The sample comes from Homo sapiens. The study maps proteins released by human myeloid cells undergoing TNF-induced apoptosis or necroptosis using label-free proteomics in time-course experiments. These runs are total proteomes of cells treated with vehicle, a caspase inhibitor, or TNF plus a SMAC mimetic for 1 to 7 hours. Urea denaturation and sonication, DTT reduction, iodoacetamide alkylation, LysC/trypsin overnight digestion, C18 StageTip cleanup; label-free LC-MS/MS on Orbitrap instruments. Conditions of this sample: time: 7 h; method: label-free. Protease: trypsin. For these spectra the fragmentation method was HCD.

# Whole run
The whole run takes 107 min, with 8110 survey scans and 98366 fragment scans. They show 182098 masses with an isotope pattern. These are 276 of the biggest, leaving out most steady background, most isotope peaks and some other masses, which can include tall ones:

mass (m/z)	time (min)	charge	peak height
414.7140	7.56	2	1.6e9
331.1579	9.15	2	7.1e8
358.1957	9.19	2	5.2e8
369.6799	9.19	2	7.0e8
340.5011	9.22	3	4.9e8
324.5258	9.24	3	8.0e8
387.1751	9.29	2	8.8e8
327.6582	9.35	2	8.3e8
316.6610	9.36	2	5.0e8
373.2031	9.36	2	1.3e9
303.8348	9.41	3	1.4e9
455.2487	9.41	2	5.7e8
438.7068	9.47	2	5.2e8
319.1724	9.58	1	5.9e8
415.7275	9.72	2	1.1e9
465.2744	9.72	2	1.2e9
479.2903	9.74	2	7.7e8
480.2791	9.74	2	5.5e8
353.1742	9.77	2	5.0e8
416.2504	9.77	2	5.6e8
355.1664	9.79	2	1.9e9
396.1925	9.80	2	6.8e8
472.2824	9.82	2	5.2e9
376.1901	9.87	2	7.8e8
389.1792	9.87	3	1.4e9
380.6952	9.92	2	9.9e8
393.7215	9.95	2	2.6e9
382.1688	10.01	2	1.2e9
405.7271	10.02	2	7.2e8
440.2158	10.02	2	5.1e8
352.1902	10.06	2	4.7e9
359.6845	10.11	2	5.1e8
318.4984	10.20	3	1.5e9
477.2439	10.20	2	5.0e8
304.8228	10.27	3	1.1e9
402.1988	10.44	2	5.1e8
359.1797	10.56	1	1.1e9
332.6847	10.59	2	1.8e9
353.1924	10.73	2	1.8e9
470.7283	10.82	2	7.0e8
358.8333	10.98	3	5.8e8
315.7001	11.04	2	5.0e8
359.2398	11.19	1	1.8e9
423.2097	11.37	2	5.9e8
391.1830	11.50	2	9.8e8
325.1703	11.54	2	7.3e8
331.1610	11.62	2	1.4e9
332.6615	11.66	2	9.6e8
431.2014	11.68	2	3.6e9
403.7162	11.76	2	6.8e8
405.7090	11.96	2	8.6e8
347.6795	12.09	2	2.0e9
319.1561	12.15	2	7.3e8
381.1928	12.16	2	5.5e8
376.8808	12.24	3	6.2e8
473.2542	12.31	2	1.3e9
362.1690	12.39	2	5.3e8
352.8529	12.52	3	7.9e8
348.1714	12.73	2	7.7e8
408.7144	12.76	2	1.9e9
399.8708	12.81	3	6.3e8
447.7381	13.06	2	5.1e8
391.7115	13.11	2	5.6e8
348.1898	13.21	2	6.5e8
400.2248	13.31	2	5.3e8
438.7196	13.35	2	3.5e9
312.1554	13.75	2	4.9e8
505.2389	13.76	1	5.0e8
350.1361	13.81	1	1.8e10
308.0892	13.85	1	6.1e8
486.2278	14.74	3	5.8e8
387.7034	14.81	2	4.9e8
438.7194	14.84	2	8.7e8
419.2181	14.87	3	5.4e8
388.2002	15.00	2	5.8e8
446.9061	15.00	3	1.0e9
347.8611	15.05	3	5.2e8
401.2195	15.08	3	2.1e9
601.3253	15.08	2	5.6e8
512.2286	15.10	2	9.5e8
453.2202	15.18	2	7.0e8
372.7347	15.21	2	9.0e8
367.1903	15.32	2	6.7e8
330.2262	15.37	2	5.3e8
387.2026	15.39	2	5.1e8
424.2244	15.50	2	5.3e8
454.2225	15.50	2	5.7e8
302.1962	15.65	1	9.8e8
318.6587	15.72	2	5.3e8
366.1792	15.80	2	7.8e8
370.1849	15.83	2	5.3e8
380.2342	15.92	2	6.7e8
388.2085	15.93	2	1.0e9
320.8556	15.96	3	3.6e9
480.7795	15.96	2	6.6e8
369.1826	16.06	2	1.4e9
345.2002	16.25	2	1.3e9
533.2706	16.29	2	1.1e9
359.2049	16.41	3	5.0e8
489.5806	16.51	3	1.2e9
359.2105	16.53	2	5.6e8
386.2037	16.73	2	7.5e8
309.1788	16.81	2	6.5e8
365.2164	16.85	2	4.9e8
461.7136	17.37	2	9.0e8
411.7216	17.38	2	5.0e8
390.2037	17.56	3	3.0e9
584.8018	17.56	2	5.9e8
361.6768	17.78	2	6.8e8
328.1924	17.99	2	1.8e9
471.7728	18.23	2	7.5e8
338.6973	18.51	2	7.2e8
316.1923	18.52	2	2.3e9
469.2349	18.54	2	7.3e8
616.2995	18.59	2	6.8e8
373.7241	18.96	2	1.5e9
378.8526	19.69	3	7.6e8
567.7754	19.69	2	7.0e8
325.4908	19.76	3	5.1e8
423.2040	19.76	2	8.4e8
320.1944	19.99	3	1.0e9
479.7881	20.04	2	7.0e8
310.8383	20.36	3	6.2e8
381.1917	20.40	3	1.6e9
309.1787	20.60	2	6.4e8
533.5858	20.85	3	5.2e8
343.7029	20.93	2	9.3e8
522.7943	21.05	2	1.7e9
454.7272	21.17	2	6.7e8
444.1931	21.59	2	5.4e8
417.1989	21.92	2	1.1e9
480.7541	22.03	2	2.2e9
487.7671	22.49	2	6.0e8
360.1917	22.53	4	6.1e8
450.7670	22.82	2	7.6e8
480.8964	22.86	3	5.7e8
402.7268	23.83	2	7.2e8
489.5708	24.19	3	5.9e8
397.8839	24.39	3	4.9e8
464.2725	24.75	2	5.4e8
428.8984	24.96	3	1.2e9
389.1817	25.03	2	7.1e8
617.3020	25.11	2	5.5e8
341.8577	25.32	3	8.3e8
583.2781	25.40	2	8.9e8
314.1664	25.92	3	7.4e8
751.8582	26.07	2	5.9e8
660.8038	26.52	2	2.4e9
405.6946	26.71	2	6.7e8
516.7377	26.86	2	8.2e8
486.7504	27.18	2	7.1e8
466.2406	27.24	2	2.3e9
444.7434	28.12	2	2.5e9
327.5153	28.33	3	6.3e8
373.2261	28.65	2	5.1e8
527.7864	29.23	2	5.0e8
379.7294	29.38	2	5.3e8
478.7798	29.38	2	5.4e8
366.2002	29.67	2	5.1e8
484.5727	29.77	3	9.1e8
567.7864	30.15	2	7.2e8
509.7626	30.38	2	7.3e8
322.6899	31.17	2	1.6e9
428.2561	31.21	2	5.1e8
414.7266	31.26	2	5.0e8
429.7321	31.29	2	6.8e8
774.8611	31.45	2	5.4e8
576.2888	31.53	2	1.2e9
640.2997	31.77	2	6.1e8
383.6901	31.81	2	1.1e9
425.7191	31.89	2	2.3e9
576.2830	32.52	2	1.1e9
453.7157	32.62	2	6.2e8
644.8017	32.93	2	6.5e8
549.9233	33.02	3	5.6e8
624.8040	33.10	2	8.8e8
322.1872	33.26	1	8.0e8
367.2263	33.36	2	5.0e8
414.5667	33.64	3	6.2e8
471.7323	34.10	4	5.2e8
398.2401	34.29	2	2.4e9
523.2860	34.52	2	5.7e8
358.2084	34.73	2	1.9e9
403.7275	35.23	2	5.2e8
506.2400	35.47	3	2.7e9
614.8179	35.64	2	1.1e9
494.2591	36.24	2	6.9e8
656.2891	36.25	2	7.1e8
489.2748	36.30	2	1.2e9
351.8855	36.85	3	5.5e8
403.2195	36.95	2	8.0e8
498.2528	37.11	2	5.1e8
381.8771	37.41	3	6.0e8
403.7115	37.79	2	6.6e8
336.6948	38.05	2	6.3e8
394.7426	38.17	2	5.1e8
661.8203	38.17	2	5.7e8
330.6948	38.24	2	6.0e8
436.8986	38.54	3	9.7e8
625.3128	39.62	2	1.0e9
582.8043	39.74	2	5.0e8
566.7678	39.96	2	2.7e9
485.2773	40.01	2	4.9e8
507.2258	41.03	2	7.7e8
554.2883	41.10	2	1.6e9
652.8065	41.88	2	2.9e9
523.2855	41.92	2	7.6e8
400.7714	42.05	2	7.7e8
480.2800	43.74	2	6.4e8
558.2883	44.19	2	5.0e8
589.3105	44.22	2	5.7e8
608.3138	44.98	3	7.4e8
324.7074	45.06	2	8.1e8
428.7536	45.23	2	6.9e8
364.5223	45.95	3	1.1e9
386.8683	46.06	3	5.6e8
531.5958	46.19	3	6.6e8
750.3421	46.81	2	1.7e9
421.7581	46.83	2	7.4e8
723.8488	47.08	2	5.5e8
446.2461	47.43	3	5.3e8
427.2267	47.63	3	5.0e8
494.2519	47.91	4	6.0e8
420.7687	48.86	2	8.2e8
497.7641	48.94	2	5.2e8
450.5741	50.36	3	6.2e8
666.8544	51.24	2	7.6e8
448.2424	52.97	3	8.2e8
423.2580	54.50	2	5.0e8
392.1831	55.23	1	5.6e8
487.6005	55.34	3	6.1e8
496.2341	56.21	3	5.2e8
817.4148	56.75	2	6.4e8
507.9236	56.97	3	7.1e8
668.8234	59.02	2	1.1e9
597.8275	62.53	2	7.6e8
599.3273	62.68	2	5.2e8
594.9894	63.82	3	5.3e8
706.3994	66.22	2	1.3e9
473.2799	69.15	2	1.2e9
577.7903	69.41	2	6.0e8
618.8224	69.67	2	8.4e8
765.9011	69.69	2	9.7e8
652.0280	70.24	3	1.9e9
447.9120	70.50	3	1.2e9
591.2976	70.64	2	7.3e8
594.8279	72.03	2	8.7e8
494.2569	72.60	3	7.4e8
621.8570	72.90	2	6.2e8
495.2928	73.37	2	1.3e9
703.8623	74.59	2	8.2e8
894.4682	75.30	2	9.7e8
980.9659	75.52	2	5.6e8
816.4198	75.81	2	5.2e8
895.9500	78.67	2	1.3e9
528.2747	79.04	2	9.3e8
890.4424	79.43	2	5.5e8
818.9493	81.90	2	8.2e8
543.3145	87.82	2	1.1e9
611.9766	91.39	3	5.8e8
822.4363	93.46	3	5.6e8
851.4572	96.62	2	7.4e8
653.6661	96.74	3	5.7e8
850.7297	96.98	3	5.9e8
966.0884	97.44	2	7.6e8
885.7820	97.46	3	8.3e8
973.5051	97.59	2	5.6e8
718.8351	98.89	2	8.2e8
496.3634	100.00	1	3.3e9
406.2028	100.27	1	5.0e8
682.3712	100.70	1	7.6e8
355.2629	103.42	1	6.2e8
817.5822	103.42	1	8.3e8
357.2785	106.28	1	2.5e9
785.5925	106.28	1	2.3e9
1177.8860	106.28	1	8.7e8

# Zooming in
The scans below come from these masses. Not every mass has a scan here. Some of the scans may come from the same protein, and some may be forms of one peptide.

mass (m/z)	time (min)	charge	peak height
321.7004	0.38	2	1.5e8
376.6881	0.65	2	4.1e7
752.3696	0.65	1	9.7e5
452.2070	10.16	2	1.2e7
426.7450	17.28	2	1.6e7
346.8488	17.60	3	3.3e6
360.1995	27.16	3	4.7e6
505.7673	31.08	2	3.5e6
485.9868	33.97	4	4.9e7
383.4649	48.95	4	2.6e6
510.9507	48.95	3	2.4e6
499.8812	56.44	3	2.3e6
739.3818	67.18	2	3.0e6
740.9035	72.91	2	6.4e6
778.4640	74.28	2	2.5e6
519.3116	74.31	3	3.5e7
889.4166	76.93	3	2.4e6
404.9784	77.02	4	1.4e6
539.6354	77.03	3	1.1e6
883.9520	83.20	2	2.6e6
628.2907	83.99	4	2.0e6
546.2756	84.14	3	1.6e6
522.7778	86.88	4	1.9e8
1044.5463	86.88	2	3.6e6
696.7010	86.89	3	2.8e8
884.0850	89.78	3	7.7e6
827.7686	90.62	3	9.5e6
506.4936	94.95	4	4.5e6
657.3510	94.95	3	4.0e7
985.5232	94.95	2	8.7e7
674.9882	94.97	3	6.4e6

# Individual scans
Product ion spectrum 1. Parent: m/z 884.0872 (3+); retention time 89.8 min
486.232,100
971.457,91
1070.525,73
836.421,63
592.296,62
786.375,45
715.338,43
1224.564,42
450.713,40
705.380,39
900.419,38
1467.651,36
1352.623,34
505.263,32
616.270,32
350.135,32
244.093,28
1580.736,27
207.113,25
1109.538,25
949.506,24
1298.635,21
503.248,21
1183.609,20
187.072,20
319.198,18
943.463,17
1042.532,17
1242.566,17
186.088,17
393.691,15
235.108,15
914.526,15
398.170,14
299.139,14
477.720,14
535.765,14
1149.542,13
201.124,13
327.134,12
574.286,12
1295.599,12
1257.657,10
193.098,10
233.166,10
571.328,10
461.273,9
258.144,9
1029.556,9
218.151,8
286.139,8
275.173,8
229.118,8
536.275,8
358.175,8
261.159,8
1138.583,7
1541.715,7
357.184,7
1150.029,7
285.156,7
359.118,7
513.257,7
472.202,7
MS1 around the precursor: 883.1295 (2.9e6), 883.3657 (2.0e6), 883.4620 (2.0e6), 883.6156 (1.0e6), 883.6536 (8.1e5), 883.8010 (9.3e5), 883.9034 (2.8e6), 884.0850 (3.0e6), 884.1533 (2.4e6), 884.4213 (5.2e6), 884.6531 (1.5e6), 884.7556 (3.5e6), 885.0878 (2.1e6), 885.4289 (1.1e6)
Peptide: RAEGSDVANAVLDGADC(cam)IMLSGETAK
Match confidence: firm
Interpreted peaks: y2 at 218.151, y3 at 319.198, y5 at 505.263, y6 at 592.296, y7 at 705.380, y8 at 836.421, y9 at 949.506, y10 at 1109.538, y11 at 1224.564, y12 at 1295.599, y13 at 1352.623, y14 at 1467.651, y15 at 1580.736, b6 at 616.270, b7 at 715.338, b7++ at 358.175, b8 at 786.375, b8++ at 393.691, b9 at 900.419, b9++ at 450.713, b10 at 971.457, b10++ at 486.232, b11 at 1070.525, b11++ at 535.765, b12 at 1183.609, b13 at 1298.635, b16 at 1541.715, y2-NH3 at 201.124, y6-H2O at 574.286, b10-NH3++ at 477.720, a10 at 943.463, a11 at 1042.532, int(AN) at 186.088, int(EG) at 187.072, int(LD) at 229.118, int(DGA) at 244.093, int(LSG) at 258.144, int(VAN) at 285.156, int(DVA) at 286.139, int(DGAD) at 359.118

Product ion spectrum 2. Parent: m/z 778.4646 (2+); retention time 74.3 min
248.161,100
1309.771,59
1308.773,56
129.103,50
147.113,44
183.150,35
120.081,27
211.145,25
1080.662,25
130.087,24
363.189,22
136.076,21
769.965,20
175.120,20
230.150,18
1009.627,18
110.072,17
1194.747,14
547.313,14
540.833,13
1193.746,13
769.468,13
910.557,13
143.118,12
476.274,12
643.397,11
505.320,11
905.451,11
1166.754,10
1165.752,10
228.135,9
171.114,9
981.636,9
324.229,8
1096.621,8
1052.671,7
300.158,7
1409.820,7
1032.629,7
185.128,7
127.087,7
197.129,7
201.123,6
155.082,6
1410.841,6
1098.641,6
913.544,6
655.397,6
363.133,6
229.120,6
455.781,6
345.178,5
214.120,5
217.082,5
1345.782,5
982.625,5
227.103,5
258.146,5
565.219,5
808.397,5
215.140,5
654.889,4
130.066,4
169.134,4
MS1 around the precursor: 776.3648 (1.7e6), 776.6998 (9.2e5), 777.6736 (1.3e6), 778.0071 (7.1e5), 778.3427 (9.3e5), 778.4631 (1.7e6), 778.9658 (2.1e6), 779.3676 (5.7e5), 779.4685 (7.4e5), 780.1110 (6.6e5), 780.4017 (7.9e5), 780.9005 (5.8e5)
Peptide: PILYRPVAVALDTK
Match confidence: firm
Interpreted peaks: y1 at 147.113, y2 at 248.161, y3 at 363.189, y4 at 476.274, y5 at 547.313, y9 at 913.544, y12 at 1345.782, b2 at 211.145, b3 at 324.229, b5 at 643.397, b8 at 910.557, b8++ at 455.781, b9 at 1009.627, b9++ at 505.320, b10 at 1080.662, b10++ at 540.833, b11 at 1193.746, b12 at 1308.773, b12++ at 654.889, b13 at 1409.820, y1-H2O at 129.103, y1-NH3 at 130.087, y2-H2O at 230.150, y3-H2O at 345.178, a2 at 183.150, a10 at 1052.671, a11 at 1165.752, parent-H2O++ at 769.468, parent-NH3++ at 769.965, int(VA-CO) at 143.118, int(PV-CO) at 169.134, int(VA) at 171.114, int(AL) at 185.128, int(PV) at 197.129, int(LD-CO) at 201.123, int(DT) at 217.082, int(LD) at 229.120, int(ALD) at 300.158, immonium Y at 136.076, b12++ isotope at 655.397, a11 isotope at 1166.754, b11 isotope at 1194.747, b12 isotope at 1309.771

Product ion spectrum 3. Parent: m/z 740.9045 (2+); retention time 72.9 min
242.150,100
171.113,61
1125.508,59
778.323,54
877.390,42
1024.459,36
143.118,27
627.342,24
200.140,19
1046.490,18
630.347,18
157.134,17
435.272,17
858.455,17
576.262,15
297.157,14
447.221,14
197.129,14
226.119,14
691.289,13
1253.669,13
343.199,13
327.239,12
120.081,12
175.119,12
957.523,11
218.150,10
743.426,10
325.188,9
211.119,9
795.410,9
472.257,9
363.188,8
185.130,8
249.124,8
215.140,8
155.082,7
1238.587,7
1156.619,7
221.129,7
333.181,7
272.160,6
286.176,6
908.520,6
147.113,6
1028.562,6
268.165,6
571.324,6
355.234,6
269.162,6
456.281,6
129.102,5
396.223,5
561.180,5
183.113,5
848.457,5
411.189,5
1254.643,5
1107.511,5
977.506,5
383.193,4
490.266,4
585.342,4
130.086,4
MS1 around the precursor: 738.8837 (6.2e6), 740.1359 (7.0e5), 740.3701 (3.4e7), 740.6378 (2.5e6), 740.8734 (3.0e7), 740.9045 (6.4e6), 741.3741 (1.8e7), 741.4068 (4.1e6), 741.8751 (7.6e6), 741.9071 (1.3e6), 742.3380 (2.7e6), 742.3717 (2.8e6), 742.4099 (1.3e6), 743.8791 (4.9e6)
Peptide: NLPGAAVDLPAVSEK
Match confidence: firm
Interpreted peaks: y1 at 147.113, y3 at 363.188, y6 at 630.347, y7 at 743.426, y8 at 858.455, y9 at 957.523, y10 at 1028.562, y12 at 1156.619, y13 at 1253.669, y13++ at 627.342, b3 at 325.188, y1-H2O at 129.102, y1-NH3 at 130.086, a2 at 200.140

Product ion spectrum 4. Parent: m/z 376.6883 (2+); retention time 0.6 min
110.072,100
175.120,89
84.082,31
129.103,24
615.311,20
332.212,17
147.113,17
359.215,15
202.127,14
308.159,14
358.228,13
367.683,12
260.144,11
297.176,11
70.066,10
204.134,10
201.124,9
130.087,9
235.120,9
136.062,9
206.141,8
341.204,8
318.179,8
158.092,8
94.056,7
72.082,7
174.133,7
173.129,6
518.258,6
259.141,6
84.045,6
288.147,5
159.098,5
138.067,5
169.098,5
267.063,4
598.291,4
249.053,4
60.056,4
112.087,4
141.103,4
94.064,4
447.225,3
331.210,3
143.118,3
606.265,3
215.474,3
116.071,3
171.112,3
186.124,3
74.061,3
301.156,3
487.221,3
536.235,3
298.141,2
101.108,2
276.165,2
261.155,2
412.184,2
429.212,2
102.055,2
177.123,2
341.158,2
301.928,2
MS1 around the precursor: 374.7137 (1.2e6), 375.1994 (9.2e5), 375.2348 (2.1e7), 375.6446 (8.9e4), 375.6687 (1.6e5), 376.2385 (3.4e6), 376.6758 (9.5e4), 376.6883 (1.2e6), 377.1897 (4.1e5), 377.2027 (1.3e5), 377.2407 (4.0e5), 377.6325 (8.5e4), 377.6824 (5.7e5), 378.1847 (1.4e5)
Peptide: HPAENGK
Match confidence: firm
Interpreted peaks: y1 at 147.113, y2 at 204.134, y3 at 318.179, y4 at 447.225, y5 at 518.258, y6 at 615.311, y6++ at 308.159, b2 at 235.120, b6 at 606.265, y1-H2O at 129.103, y1-NH3 at 130.087, y2-H2O at 186.124, y4-H2O at 429.212, y6-NH3 at 598.291, b3-H2O at 288.147, parent-H2O++ at 367.683, int(PAE) at 298.141, int(PAEN) at 412.184, immonium P at 70.066, immonium E-H2O at 84.045, immonium K-NH3 at 84.082, immonium K at 101.108, immonium E at 102.055, immonium H at 110.072

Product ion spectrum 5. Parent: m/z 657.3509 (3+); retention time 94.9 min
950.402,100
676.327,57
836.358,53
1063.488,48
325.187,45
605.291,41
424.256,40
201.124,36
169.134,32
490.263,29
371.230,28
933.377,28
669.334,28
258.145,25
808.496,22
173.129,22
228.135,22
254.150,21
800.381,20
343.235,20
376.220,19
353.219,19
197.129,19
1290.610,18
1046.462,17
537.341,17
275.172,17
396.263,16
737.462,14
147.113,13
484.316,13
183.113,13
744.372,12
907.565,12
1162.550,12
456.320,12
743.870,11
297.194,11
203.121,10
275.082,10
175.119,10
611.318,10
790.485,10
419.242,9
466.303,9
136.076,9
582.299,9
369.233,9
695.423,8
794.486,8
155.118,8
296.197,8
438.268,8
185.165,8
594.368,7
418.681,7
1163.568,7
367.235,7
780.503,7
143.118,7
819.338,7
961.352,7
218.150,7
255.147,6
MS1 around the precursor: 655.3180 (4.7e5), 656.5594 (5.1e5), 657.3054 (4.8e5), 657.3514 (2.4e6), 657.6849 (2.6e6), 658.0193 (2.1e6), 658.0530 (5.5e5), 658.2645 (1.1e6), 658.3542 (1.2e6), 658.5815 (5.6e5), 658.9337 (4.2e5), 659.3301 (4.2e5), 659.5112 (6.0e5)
Peptide: ISLGLPVGAVINC(cam)ADNTGAK
Match confidence: firm
Interpreted peaks: y1 at 147.113, y2 at 218.150, y3 at 275.172, y4 at 376.220, y5 at 490.263, y6 at 605.291, y7 at 676.327, y8 at 836.358, y8++ at 418.681, y9 at 950.402, y10 at 1063.488, y11 at 1162.550, y13 at 1290.610, y15++ at 743.870, b2 at 201.124, b4 at 371.230, b5 at 484.316, b8 at 737.462, b9 at 808.496, b10 at 907.565, y3-NH3 at 258.145, y8-NH3 at 819.338, y9-NH3 at 933.377, y10-NH3 at 1046.462, b2-H2O at 183.113, b3-H2O at 296.197, b4-H2O at 353.219, b5-H2O at 466.303, b9-H2O at 790.485, a2 at 173.129, a4 at 343.235, a5 at 456.320, a9 at 780.503, int(PV-CO) at 169.134, int(PV) at 197.129, int(IN) at 228.135, int(PVG) at 254.150, int(NC(cam)) at 275.082, int(PVGA) at 325.187, int(GLPV) at 367.235, int(PVGAV) at 424.256, int(PVGAVI) at 537.341, y15++ isotope at 744.372

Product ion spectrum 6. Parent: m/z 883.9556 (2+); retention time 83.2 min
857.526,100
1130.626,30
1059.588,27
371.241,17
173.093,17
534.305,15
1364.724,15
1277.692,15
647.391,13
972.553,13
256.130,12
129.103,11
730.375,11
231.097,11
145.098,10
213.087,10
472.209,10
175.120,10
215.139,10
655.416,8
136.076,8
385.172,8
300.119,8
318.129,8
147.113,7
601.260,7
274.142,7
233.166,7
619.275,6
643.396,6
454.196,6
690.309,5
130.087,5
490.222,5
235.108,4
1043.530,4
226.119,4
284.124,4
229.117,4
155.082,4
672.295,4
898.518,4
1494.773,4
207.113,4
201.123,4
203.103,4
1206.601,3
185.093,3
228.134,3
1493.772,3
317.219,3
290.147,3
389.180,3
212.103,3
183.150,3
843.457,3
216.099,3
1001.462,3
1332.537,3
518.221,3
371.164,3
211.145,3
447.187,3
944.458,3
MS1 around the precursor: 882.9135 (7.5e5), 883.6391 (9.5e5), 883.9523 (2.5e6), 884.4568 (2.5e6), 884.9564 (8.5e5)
Peptide: TATESFASDPILYRPV
Match confidence: firm
Interpreted peaks: y2 at 215.139, y3 at 371.241, y4 at 534.305, y5 at 647.391, y7 at 857.526, y8 at 972.553, y9 at 1059.588, y10 at 1130.626, y11 at 1277.692, y12 at 1364.724, y13 at 1493.772, b2 at 173.093, b3 at 274.142, b2-H2O at 155.082, b3-H2O at 256.130, b4-H2O at 385.172, b5-H2O at 472.209, b6-H2O at 619.275, b7-H2O at 690.309, a2 at 145.098, int(PI-CO) at 183.150, int(DP-CO) at 185.093, int(TE-CO) at 203.103, int(SF-CO) at 207.113, int(PI) at 211.145, int(DP) at 213.087, int(TE) at 231.097, int(SF) at 235.108, int(SDP) at 300.119, int(TES) at 318.129, int(PILYR) at 643.396, immonium Y at 136.076, y13 isotope at 1494.773

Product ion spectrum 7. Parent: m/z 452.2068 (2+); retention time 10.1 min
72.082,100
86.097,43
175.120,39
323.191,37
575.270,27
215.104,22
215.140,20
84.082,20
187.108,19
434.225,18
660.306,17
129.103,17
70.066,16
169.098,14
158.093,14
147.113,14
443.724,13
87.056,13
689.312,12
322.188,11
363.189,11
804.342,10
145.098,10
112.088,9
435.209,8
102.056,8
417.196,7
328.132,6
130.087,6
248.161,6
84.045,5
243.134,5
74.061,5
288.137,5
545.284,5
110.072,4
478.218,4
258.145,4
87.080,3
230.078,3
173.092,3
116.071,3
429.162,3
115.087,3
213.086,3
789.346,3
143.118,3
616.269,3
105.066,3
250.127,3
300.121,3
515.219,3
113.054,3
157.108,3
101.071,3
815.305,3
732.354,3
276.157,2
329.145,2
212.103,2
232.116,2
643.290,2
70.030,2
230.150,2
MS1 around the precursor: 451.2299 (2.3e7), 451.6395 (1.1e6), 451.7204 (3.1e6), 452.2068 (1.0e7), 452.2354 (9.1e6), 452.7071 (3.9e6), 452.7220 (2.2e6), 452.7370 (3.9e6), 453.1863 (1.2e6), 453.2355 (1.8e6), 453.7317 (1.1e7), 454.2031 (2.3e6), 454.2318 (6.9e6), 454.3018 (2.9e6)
Peptide: VDNPDSEK
Match confidence: firm
Interpreted peaks: y1 at 147.113, y2 at 276.157, y3 at 363.189, y4 at 478.218, y5 at 575.270, y5++ at 288.137, y6 at 689.312, y7 at 804.342, b2 at 215.104, b3 at 329.145, y1-H2O at 129.103, y1-NH3 at 130.087, y2-H2O at 258.145, a2 at 187.108, int(PDS) at 300.121, int(PDSE) at 429.162, immonium P at 70.066, immonium V at 72.082, immonium E-H2O at 84.045, immonium K-NH3 at 84.082, immonium N at 87.056, immonium E at 102.056

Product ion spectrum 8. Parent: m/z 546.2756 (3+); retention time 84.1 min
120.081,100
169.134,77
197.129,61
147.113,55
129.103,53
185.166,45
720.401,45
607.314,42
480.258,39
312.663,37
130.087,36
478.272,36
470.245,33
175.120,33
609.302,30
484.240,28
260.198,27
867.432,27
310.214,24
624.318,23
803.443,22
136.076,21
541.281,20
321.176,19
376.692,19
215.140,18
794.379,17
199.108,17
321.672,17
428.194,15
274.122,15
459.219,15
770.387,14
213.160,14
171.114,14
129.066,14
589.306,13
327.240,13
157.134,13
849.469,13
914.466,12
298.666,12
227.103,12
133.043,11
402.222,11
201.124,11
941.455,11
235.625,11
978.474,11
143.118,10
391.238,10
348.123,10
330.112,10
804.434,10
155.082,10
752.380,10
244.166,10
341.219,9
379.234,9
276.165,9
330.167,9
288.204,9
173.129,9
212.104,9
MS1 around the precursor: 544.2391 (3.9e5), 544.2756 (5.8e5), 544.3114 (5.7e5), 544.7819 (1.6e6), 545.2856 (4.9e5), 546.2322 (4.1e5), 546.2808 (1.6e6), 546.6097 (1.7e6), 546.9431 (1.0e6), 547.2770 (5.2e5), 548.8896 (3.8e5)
Peptide: PVIC(cam)ATQM(ox)LESMIK
Match confidence: firm
Interpreted peaks: y1 at 147.113, y2 at 260.198, y3 at 391.238, y4 at 478.272, y5 at 607.314, y6 at 720.401, y7 at 867.432, b2 at 197.129, b3 at 310.214, b4 at 470.245, b5 at 541.281, b7 at 770.387, y1-H2O at 129.103, y1-NH3 at 130.087, y5-H2O at 589.306, y8-NH3 at 978.474, b6-H2O at 624.318, b7-H2O at 752.380, a2 at 169.134, int(ESM-H2O) at 330.112, int(LES) at 330.167, int(ESM) at 348.123, immonium C(cam) at 133.043

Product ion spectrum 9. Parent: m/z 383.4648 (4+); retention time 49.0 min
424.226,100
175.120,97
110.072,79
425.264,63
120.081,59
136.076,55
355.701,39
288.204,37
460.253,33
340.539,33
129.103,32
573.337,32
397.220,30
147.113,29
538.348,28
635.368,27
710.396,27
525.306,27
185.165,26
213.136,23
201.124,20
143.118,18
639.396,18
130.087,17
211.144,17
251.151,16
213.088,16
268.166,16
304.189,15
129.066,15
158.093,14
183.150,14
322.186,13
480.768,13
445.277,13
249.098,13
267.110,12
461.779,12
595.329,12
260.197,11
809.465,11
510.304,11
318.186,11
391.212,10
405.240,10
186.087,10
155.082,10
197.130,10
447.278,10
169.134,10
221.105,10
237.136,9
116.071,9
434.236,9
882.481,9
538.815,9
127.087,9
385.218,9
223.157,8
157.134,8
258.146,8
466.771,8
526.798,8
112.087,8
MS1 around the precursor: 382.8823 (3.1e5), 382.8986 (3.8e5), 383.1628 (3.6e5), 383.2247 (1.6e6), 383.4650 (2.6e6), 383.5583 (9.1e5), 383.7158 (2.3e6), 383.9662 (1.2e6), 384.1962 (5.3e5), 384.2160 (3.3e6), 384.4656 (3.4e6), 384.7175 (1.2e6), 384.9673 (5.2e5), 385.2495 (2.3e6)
Peptide: LVEHGLNETIHIR
Match confidence: firm
Interpreted peaks: y1 at 175.120, y2 at 288.204, y3 at 425.264, y3++ at 213.136, y4 at 538.348, y5 at 639.396, y7 at 882.481, y9++ at 526.798, y10++ at 595.329, y10+++ at 397.220, y1-NH3 at 158.093, a2 at 185.165, immonium H at 110.072, immonium R-NH3 at 112.087

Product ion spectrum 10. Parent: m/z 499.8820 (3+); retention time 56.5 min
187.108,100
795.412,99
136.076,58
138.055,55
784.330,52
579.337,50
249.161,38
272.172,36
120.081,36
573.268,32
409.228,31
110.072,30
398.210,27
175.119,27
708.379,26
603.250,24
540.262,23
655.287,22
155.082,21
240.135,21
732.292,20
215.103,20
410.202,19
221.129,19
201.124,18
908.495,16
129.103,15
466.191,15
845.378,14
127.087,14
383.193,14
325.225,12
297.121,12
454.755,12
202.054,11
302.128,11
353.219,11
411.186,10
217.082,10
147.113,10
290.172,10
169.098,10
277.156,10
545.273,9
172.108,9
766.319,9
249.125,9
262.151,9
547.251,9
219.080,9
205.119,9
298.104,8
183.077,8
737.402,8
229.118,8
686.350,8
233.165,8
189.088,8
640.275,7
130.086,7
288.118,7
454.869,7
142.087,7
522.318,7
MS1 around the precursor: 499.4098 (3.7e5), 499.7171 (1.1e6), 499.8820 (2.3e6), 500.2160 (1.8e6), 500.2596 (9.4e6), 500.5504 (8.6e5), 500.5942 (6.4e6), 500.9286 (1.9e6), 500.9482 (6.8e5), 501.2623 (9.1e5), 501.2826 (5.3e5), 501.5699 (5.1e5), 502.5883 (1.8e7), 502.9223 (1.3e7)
Peptide: AM(ox)ADTFLEHMC(cam)R
Match confidence: good
Interpreted peaks: y1 at 175.119, y3 at 466.191, y4 at 603.250, y4++ at 302.128, y5 at 732.292, y6 at 845.378, y8++ at 547.251, b2 at 219.080, b2-CH4SO at 155.082, immonium H at 110.072, immonium F at 120.081

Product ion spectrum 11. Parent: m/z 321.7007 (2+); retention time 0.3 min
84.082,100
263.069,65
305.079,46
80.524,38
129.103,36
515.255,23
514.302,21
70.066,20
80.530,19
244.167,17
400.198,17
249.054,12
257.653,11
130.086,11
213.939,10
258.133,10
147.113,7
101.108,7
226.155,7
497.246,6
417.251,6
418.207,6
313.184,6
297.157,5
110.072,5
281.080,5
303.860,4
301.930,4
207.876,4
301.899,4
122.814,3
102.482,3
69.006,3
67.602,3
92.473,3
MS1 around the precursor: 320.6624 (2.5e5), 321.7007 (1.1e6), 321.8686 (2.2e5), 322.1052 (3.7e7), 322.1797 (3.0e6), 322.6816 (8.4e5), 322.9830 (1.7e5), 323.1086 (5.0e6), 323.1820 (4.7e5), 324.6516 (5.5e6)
Peptide: KPAGAAK
Match confidence: speculative
Interpreted peaks: y1 at 147.113, y5 at 417.251, y6 at 514.302, y6++ at 257.653, b2 at 226.155, y1-H2O at 129.103, y1-NH3 at 130.086, a1 at 101.108, parent-NH3++ at 313.184, immonium P at 70.066, immonium K-NH3 at 84.082

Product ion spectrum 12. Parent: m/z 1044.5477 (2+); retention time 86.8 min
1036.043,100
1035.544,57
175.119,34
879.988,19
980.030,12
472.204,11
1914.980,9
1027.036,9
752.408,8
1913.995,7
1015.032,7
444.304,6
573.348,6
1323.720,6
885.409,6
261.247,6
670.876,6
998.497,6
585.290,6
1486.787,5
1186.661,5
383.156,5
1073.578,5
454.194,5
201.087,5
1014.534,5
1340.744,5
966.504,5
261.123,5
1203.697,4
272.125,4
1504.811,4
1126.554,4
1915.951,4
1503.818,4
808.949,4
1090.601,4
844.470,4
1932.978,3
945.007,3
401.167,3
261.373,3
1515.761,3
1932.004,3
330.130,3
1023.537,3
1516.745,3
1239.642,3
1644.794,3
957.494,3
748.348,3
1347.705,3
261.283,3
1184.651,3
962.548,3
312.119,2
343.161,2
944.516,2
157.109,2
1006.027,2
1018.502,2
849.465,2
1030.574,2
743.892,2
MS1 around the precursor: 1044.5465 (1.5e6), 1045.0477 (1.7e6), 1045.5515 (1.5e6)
Peptide: EAEAAIYHLQLFEELRR
Match confidence: firm
Interpreted peaks: y1 at 175.119, y3 at 444.304, y4 at 573.348, y6 at 849.465, y7 at 962.548, y8 at 1090.601, y9 at 1203.697, y10 at 1340.744, y10++ at 670.876, y11 at 1503.818, y11++ at 752.408, y12++ at 808.949, y13++ at 844.470, y14++ at 879.988, y15++ at 944.516, y16++ at 980.030, b2 at 201.087, b3 at 330.130, b4 at 401.167, b5 at 472.204, b6 at 585.290, b7 at 748.348, b8 at 885.409, b9 at 998.497, b10 at 1126.554, b11 at 1239.642, b13 at 1515.761, b14 at 1644.794, b16 at 1913.995, b16++ at 957.494, y1-H2O at 157.109, y8-NH3 at 1073.578, y9-NH3 at 1186.661, y10-NH3 at 1323.720, y11-NH3 at 1486.787, y11-NH3++ at 743.892, b3-H2O at 312.119, b4-H2O at 383.156, b5-H2O at 454.194, parent-H2O++ at 1035.544, parent-NH3++ at 1036.043, int(AEA) at 272.125, int(AEAA) at 343.161, y11 isotope at 1504.811

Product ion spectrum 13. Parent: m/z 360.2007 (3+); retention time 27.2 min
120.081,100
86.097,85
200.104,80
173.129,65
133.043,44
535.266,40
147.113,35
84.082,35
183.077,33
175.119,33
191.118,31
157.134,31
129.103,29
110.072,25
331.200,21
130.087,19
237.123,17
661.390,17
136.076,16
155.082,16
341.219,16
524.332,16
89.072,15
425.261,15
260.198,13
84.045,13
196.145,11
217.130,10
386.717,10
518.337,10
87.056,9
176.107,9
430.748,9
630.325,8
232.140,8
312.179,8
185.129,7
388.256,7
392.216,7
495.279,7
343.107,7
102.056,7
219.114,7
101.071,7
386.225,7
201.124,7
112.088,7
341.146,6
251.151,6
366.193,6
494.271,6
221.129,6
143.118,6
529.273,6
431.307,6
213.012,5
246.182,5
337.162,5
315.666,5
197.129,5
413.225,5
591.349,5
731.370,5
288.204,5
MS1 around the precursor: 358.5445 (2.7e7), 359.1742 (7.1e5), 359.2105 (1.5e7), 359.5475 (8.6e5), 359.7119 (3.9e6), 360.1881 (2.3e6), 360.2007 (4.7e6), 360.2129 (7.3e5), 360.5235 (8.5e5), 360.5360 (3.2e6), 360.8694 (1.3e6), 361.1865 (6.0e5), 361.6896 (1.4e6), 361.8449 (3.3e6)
Peptide: AFAQHVLHR
Match confidence: firm
Interpreted peaks: y1 at 175.119, y2 at 312.179, y3 at 425.261, y4 at 524.332, y5 at 661.390, y5++ at 331.200, y7++ at 430.748, b2 at 219.114, y6-NH3++ at 386.717, a2 at 191.118, int(AQH) at 337.162, immonium Q-NH3 at 84.045, immonium L/I at 86.097, immonium Q at 101.071, immonium H at 110.072, immonium R-NH3 at 112.088, immonium F at 120.081
Apparently also in the isolation window: SLFTTHSSAK (3+), giving y1 at 147.113, b2 at 201.124, y4 at 392.216, y5 at 529.273, y6 at 630.325, y7 at 731.370

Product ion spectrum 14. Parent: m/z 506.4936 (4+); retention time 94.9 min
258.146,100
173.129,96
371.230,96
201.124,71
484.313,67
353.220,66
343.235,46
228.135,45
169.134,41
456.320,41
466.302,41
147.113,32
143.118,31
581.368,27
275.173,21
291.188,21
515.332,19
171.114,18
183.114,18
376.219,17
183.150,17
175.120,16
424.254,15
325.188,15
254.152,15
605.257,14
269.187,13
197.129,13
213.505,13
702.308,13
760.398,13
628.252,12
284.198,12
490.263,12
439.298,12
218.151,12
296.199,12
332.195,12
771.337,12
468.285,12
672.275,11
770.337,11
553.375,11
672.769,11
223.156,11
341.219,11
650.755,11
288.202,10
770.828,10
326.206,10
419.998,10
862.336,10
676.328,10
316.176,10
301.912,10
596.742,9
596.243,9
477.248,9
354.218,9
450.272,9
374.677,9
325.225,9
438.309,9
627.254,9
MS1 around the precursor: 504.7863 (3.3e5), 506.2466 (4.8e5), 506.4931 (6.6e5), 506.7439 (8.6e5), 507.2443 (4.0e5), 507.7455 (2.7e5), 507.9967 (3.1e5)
Compared with scan 5, this peptide measures about 52.91 Da heavier. Recurring here: that scan's b2, b4, b5, y1, y2, y3, y4 and y5.
Peptide: ISLGLPVGAVINC(cam)ADNTGAK with an iron(III) ion in place of three protons (+52.911 Da) (unlocalised)
Match confidence: good
Interpreted peaks: y1 at 147.113, y2 at 218.151, y3 at 275.173, y4 at 376.219, y5 at 490.263, b2 at 201.124, b4 at 371.230, b5 at 484.313, b6 at 581.368, y3-NH3 at 258.146, b2-H2O at 183.114, b3-H2O at 296.199, b4-H2O at 353.220, b5-H2O at 466.302, a2 at 173.129, a4 at 343.235, a5 at 456.320, a6 at 553.375, int(LG-CO) at 143.118, int(PV-CO) at 169.134, int(LG) at 171.114, int(PV) at 197.129, int(IN) at 228.135, int(PVG) at 254.152, int(LGL) at 284.198, int(PVGA) at 325.188, int(GAVI) at 341.219, int(PVGAV) at 424.254

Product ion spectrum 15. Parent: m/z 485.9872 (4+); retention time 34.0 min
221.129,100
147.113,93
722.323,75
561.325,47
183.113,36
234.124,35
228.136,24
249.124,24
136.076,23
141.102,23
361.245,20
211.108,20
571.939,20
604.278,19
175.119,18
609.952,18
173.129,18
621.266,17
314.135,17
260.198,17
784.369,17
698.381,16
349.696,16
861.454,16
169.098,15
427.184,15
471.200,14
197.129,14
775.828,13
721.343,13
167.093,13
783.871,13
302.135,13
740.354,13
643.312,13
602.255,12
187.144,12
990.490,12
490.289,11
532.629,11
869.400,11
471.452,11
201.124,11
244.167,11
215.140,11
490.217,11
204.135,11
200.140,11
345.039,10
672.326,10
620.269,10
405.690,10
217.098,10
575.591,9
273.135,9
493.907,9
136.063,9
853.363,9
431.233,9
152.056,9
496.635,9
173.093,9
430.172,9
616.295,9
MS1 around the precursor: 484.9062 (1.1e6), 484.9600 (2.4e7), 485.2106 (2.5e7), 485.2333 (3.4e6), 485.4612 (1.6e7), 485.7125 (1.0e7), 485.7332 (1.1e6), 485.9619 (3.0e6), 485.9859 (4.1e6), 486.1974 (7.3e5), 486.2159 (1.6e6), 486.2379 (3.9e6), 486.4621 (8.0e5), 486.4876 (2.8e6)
Peptide: LNFSH(cam)GTHEYHAETIK
Match confidence: tentative
Alternative assignments: LNFSHGTH(cam)EYHAETIK [speculative]
These differ only in where the modification sits.
Interpreted peaks for the first candidate: y1 at 147.113, y2 at 260.198, y3 at 361.245, y4 at 490.289, y5 at 561.325, y6 at 698.381, y6++ at 349.696, y7 at 861.454, y7++ at 431.233, y8 at 990.490, y11++ at 643.312, y12++ at 740.354, y12+++ at 493.907, y13++ at 783.871, y14+++ at 571.939, y15+++ at 609.952, b2 at 228.136, b2-NH3 at 211.108, a2 at 200.140, int(AET) at 302.135, int(HEY) at 430.172, int(H(cam)GTH) at 490.217, immonium Y at 136.076, y13++ isotope at 784.369

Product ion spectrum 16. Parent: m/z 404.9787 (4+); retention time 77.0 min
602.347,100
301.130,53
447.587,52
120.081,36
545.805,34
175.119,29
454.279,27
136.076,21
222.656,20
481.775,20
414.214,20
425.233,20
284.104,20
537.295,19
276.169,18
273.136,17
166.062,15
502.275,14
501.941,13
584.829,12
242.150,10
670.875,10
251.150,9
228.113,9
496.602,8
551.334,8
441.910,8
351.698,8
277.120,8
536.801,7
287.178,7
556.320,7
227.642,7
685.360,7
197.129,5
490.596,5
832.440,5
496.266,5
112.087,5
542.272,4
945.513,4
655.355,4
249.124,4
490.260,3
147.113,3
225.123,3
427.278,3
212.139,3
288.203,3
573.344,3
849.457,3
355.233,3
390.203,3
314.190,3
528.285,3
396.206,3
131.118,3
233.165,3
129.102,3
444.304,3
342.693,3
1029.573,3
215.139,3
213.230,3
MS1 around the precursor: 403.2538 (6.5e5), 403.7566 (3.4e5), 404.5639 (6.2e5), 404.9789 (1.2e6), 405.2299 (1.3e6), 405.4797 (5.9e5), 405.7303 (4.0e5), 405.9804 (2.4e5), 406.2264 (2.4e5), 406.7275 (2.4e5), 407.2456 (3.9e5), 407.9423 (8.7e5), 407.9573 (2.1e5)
Compared with scan 12, the neutral mass is about 471.20 Da lighter. The peaks in common include that scan's y1, y3, y4, y6 and y10++. Shifted by that mass: that scan's b8 to 414.214 (b3 here), b10 to 655.355 (b5 here).
Peptide: IYHLQLFEELRR
Match confidence: firm
Interpreted peaks: y1 at 175.119, y3 at 444.304, y3++ at 222.656, y4 at 573.344, y4++ at 287.178, y5++ at 351.698, y6 at 849.457, y6++ at 425.233, y7++ at 481.775, y8++ at 545.805, y9++ at 602.347, y10++ at 670.875, y10+++ at 447.587, y11+++ at 501.941, b3 at 414.214, b5 at 655.355, y2-NH3 at 314.190, y3-NH3 at 427.278, y4-NH3 at 556.320, y5-NH3 at 685.360, y5-H2O++ at 342.693, y6-NH3 at 832.440, y7-NH3 at 945.513, y8-H2O++ at 536.801, y8-NH3++ at 537.295, b3-H2O at 396.206, int(LQ) at 242.150, int(FE-CO) at 249.124, int(HL) at 251.150, int(YH-CO) at 273.136, int(FE) at 277.120, int(YH) at 301.130, int(LQL) at 355.233, int(LFE) at 390.203, int(YHLQ) at 542.272, immonium R-NH3 at 112.087, immonium F at 120.081, immonium Y at 136.076, y11+++ isotope at 502.275

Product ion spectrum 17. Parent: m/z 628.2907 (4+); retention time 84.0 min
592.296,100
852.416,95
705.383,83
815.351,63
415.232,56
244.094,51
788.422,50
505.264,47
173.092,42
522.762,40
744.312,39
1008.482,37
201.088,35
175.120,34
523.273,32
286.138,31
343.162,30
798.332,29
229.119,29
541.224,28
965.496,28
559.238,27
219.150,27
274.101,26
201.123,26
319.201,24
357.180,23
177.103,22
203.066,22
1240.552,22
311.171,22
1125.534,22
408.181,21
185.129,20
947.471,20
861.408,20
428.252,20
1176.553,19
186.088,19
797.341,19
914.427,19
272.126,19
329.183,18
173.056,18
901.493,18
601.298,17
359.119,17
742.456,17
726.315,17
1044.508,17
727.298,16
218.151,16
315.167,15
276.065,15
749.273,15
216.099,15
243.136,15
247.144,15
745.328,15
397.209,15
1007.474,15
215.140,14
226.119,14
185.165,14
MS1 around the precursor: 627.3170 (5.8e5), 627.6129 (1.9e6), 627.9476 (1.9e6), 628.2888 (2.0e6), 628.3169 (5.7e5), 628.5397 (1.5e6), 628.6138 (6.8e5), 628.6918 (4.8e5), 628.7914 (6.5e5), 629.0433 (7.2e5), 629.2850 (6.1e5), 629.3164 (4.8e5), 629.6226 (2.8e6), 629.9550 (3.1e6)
Relative to scan 1, this peptide measures about 140.11 Da lighter. Recurring here: that scan's y2, y3, y5, y6 and y7.
Peptide: AEGSDVANAVLDGADC(cam)IM(ox)LSGETAK
Match confidence: firm
Interpreted peaks: y2 at 218.151, y3 at 319.201, y5 at 505.264, y6 at 592.296, y7 at 705.383, y8 at 852.416, y9 at 965.496, y10 at 1125.534, y11 at 1240.552, b2 at 201.088, b6 at 559.238, b8 at 744.312, b9 at 815.351, b10 at 914.427, y2-NH3 at 201.123, y8-CH4SO at 788.422, y11-CH4SO at 1176.553, b6-H2O at 541.224, b8-H2O at 726.315, b8-NH3 at 727.298, b9-H2O at 797.341, b9-NH3 at 798.332, a2 at 173.092, int(DG) at 173.056, int(AN) at 186.088, int(SD) at 203.066, int(LD) at 229.119, int(DGA) at 244.094, int(DC(cam)) at 276.065, int(DVA) at 286.138, int(LDGA) at 357.180, int(DGAD) at 359.119

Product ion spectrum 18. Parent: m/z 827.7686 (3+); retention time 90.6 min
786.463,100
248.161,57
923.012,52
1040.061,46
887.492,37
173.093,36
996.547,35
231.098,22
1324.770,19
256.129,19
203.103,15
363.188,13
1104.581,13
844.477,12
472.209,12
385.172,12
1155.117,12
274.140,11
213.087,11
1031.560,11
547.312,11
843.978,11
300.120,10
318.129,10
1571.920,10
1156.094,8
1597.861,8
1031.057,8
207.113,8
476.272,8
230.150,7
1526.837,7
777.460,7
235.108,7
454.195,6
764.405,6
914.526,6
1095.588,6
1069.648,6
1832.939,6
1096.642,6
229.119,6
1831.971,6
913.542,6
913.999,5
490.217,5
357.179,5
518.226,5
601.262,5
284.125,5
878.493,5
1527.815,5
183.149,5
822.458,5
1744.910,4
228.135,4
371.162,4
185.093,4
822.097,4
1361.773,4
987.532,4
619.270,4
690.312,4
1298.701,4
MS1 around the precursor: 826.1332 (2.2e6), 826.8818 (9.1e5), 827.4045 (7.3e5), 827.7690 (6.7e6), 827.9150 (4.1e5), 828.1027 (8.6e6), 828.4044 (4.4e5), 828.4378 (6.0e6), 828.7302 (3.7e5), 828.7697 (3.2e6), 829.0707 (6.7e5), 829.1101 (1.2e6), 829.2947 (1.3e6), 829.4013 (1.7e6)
Peptide: not identified

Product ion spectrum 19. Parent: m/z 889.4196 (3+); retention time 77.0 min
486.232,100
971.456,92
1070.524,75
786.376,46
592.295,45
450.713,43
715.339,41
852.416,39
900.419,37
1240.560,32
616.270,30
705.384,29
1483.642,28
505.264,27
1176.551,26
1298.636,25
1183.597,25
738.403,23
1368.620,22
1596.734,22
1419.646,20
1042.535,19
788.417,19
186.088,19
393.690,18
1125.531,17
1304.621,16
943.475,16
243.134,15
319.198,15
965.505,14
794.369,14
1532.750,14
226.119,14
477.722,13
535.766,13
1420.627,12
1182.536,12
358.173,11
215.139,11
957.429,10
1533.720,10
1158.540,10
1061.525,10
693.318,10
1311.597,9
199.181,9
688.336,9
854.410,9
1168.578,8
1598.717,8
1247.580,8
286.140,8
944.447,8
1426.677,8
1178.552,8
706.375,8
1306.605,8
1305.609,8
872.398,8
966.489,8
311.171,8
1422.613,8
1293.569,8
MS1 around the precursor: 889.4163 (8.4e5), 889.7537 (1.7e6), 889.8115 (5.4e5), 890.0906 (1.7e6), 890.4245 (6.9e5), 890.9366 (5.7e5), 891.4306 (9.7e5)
Against scan 1, the neutral mass is about 16.00 Da heavier. Shared peaks include scan 1's b10++, b11, b11++, b13, y3, y5, y6 and y7. Moved by the same mass: scan 1's y8 to 852.416, y9 to 965.505, y10 to 1125.531, y11 to 1240.560, y12 to 1311.597.
Peptide: RAEGSDVANAVLDGADC(cam)IM(ox)LSGETAK
Match confidence: firm
Interpreted peaks: y3 at 319.198, y5 at 505.264, y6 at 592.295, y7 at 705.384, y8 at 852.416, y9 at 965.505, y10 at 1125.531, y11 at 1240.560, y12 at 1311.597, y13 at 1368.620, y14 at 1483.642, y15 at 1596.734, b6 at 616.270, b7 at 715.339, b7++ at 358.173, b8 at 786.376, b8++ at 393.690, b9 at 900.419, b9++ at 450.713, b10 at 971.456, b10++ at 486.232, b11 at 1070.524, b11++ at 535.766, b13 at 1298.636, y8-CH4SO at 788.417, y13-CH4SO at 1304.621, y14-CH4SO at 1419.646, b10-NH3++ at 477.722, a11 at 1042.535, int(AN) at 186.088, int(DVA) at 286.140

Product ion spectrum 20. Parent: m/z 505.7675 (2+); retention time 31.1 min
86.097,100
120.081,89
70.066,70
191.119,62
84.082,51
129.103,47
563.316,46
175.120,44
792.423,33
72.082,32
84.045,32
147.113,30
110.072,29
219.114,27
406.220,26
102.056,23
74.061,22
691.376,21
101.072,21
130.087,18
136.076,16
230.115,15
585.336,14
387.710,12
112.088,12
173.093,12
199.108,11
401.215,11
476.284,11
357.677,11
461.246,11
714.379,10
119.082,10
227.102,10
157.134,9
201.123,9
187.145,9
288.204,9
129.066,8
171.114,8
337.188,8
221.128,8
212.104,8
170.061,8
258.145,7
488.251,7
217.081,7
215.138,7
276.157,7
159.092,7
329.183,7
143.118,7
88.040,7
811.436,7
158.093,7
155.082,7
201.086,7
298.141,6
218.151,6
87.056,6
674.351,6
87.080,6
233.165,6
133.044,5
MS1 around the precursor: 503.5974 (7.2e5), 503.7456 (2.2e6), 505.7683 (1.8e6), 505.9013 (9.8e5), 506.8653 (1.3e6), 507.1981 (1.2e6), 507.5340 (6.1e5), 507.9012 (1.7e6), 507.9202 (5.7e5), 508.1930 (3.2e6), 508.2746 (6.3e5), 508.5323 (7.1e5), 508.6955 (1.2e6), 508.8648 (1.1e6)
Peptide: AFTQSSTLR
Match confidence: firm
Interpreted peaks: y1 at 175.120, y2 at 288.204, y4 at 476.284, y5 at 563.316, y6 at 691.376, y7 at 792.423, b2 at 219.114, y1-NH3 at 158.093, y6-NH3 at 674.351, y6-H2O++ at 337.188, y7-H2O++ at 387.710, y8-H2O++ at 461.246, a2 at 191.119, int(TL-CO) at 187.145, int(TQ-H2O) at 212.104, int(TL) at 215.138, int(TQ) at 230.115, immonium T at 74.061, immonium Q-NH3 at 84.045, immonium L/I at 86.097, immonium Q at 101.072, immonium R-NH3 at 112.088, immonium F at 120.081

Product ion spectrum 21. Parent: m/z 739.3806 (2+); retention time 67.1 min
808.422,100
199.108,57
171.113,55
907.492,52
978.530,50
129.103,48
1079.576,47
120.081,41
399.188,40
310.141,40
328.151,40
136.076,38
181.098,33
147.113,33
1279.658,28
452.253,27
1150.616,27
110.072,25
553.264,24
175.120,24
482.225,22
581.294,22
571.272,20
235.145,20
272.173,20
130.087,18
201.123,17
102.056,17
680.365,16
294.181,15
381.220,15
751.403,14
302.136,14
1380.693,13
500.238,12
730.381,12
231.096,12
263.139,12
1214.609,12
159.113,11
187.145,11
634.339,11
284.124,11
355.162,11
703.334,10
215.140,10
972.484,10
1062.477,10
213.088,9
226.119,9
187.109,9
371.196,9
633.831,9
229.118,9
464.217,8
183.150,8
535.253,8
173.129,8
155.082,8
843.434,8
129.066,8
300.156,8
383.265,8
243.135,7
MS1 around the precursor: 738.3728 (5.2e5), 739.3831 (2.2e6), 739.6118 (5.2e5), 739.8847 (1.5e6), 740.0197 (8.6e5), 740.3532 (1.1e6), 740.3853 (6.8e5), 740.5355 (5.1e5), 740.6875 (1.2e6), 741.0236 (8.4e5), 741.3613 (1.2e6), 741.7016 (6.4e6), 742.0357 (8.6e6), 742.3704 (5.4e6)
Peptide: PTEATAVGAVEASFK
Match confidence: firm
Interpreted peaks: y1 at 147.113, y2 at 294.181, y4 at 452.253, y5 at 581.294, y6 at 680.365, y7 at 751.403, y8 at 808.422, y9 at 907.492, y10 at 978.530, y11 at 1079.576, y12 at 1150.616, y13 at 1279.658, y14 at 1380.693, b2 at 199.108, b3 at 328.151, b4 at 399.188, b5 at 500.238, b6 at 571.272, y1-H2O at 129.103, y1-NH3 at 130.087, b2-H2O at 181.098, b3-H2O at 310.141, b5-H2O at 482.225, b6-H2O at 553.264, a2 at 171.113, a3 at 300.156, a4 at 371.196, parent-H2O++ at 730.381, int(GA) at 129.066, int(VE-CO) at 201.123, int(VE) at 229.118, int(TEA-H2O) at 284.124, int(TEA) at 302.136, immonium E at 102.056, immonium F at 120.081

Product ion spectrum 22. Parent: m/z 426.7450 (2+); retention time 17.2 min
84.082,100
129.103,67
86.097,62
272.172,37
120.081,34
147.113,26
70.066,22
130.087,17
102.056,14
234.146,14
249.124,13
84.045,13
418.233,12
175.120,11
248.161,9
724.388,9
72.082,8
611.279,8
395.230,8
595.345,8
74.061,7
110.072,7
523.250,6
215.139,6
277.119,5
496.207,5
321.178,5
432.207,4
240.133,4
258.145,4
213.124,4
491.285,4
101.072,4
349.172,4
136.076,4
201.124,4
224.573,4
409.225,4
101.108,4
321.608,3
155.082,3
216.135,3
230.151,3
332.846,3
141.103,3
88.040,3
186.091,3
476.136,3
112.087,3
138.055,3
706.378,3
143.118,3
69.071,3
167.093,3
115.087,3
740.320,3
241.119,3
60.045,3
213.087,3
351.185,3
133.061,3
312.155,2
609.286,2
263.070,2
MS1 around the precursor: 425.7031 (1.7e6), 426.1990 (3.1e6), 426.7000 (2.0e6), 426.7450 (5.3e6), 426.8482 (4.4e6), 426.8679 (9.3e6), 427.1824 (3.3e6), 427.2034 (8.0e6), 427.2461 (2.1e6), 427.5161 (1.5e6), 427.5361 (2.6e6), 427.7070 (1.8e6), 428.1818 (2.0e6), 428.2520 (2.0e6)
Peptide: KETVFTK
Match confidence: good
Interpreted peaks: y1 at 147.113, y2 at 248.161, y3 at 395.230, y5 at 595.345, y6 at 724.388, b2 at 258.145, b6 at 706.378, y1-H2O at 129.103, y1-NH3 at 130.087, b2-H2O at 240.133, b2-NH3 at 241.119, a1 at 101.108, a2 at 230.151, parent-NH3++ at 418.233, immonium V at 72.082, immonium T at 74.061, immonium E-H2O at 84.045, immonium K-NH3 at 84.082, immonium E at 102.056, immonium F at 120.081

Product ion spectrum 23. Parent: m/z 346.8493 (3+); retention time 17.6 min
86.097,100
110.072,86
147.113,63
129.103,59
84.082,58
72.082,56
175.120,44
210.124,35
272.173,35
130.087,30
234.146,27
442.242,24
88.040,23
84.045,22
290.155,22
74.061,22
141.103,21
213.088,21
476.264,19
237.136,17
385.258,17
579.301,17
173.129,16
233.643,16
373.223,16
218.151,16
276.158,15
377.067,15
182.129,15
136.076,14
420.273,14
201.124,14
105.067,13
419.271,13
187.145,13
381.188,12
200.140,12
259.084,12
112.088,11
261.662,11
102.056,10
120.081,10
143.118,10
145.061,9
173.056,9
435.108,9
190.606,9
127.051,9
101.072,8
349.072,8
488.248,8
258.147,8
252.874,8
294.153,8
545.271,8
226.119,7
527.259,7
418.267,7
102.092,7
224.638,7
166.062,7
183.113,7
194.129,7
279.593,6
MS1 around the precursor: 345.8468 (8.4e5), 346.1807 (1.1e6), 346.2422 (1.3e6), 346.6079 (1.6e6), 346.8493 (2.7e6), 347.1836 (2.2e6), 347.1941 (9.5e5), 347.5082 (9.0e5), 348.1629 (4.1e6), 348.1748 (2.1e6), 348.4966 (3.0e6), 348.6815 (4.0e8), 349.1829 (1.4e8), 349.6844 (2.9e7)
Peptide: VHGSLGDTPR
Match confidence: firm
Interpreted peaks: y1 at 175.120, y2 at 272.173, y3 at 373.223, y4 at 488.248, y5 at 545.271, b2 at 237.136, b4 at 381.188, y5-H2O at 527.259, b5-H2O at 476.264, int(GSL) at 258.147, immonium V at 72.082, immonium T at 74.061, immonium L/I at 86.097, immonium D at 88.040, immonium H at 110.072, immonium R-NH3 at 112.088

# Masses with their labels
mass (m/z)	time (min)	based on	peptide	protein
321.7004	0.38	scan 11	KPAGAAK (only a guess)	H1-4 (or a close relative), if the peptide is right
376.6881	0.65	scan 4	HPAENGK	B2M
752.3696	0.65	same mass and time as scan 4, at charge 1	HPAENGK	B2M
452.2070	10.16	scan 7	VDNPDSEK	NUP54
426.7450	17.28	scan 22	KETVFTK	RPS2
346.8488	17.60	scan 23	VHGSLGDTPR	EHMT2
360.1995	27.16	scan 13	AFAQHVLHR	EOGT
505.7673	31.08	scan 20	AFTQSSTLR	ZNF574
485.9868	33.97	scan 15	LNFSH(cam)GTHEYHAETIK (uncertain)	PKM, if the peptide is right
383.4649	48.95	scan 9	LVEHGLNETIHIR	NUP54
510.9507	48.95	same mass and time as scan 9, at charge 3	LVEHGLNETIHIR	NUP54
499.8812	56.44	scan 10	AM(ox)ADTFLEHMC(cam)R	PKM
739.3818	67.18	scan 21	PTEATAVGAVEASFK	PKM
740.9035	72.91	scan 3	NLPGAAVDLPAVSEK	PKM
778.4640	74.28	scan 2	PILYRPVAVALDTK	PKM
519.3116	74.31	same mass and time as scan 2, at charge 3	PILYRPVAVALDTK	PKM
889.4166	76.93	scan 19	RAEGSDVANAVLDGADC(cam)IM(ox)LSGETAK	PKM
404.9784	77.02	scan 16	IYHLQLFEELRR	PKM
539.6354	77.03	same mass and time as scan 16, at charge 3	IYHLQLFEELRR	PKM
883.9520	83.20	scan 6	TATESFASDPILYRPV	PKM
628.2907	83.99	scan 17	AEGSDVANAVLDGADC(cam)IM(ox)LSGETAK	PKM
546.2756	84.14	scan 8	PVIC(cam)ATQM(ox)LESMIK	PKM
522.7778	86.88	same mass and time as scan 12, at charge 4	EAEAAIYHLQLFEELRR	PKM
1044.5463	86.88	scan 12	EAEAAIYHLQLFEELRR	PKM
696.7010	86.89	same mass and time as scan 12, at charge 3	EAEAAIYHLQLFEELRR	PKM
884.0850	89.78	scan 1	RAEGSDVANAVLDGADC(cam)IMLSGETAK	PKM
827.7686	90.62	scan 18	not assigned	-
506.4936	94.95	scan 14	ISLGLPVGAVINC(cam)ADNTGAK, carrying an iron(III) ion in place of three protons (+52.911 Da) at an undetermined site	RPL23
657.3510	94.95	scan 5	ISLGLPVGAVINC(cam)ADNTGAK	RPL23
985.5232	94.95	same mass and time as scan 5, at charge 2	ISLGLPVGAVINC(cam)ADNTGAK	RPL23
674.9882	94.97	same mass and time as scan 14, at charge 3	ISLGLPVGAVINC(cam)ADNTGAK, carrying an iron(III) ion in place of three protons (+52.911 Da) at an undetermined site	RPL23

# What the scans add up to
- Scans 1, 2, 3, 6, 8, 10, 12, 16, 17, 19 and 21: 10 peptides of Pyruvate kinase PKM (PKM, P14618). These scans cover residues 21-32, 93-115, 210-224, 323-336, 342-367, 384-400 and 408-422 of its 531 residues. Scan 15 may belong here too.
- Scans 7 and 9: 2 peptides of Nucleoporin p54 (NUP54, Q7Z3B4). These scans cover residues 314-321 and 490-502 of its 507 residues.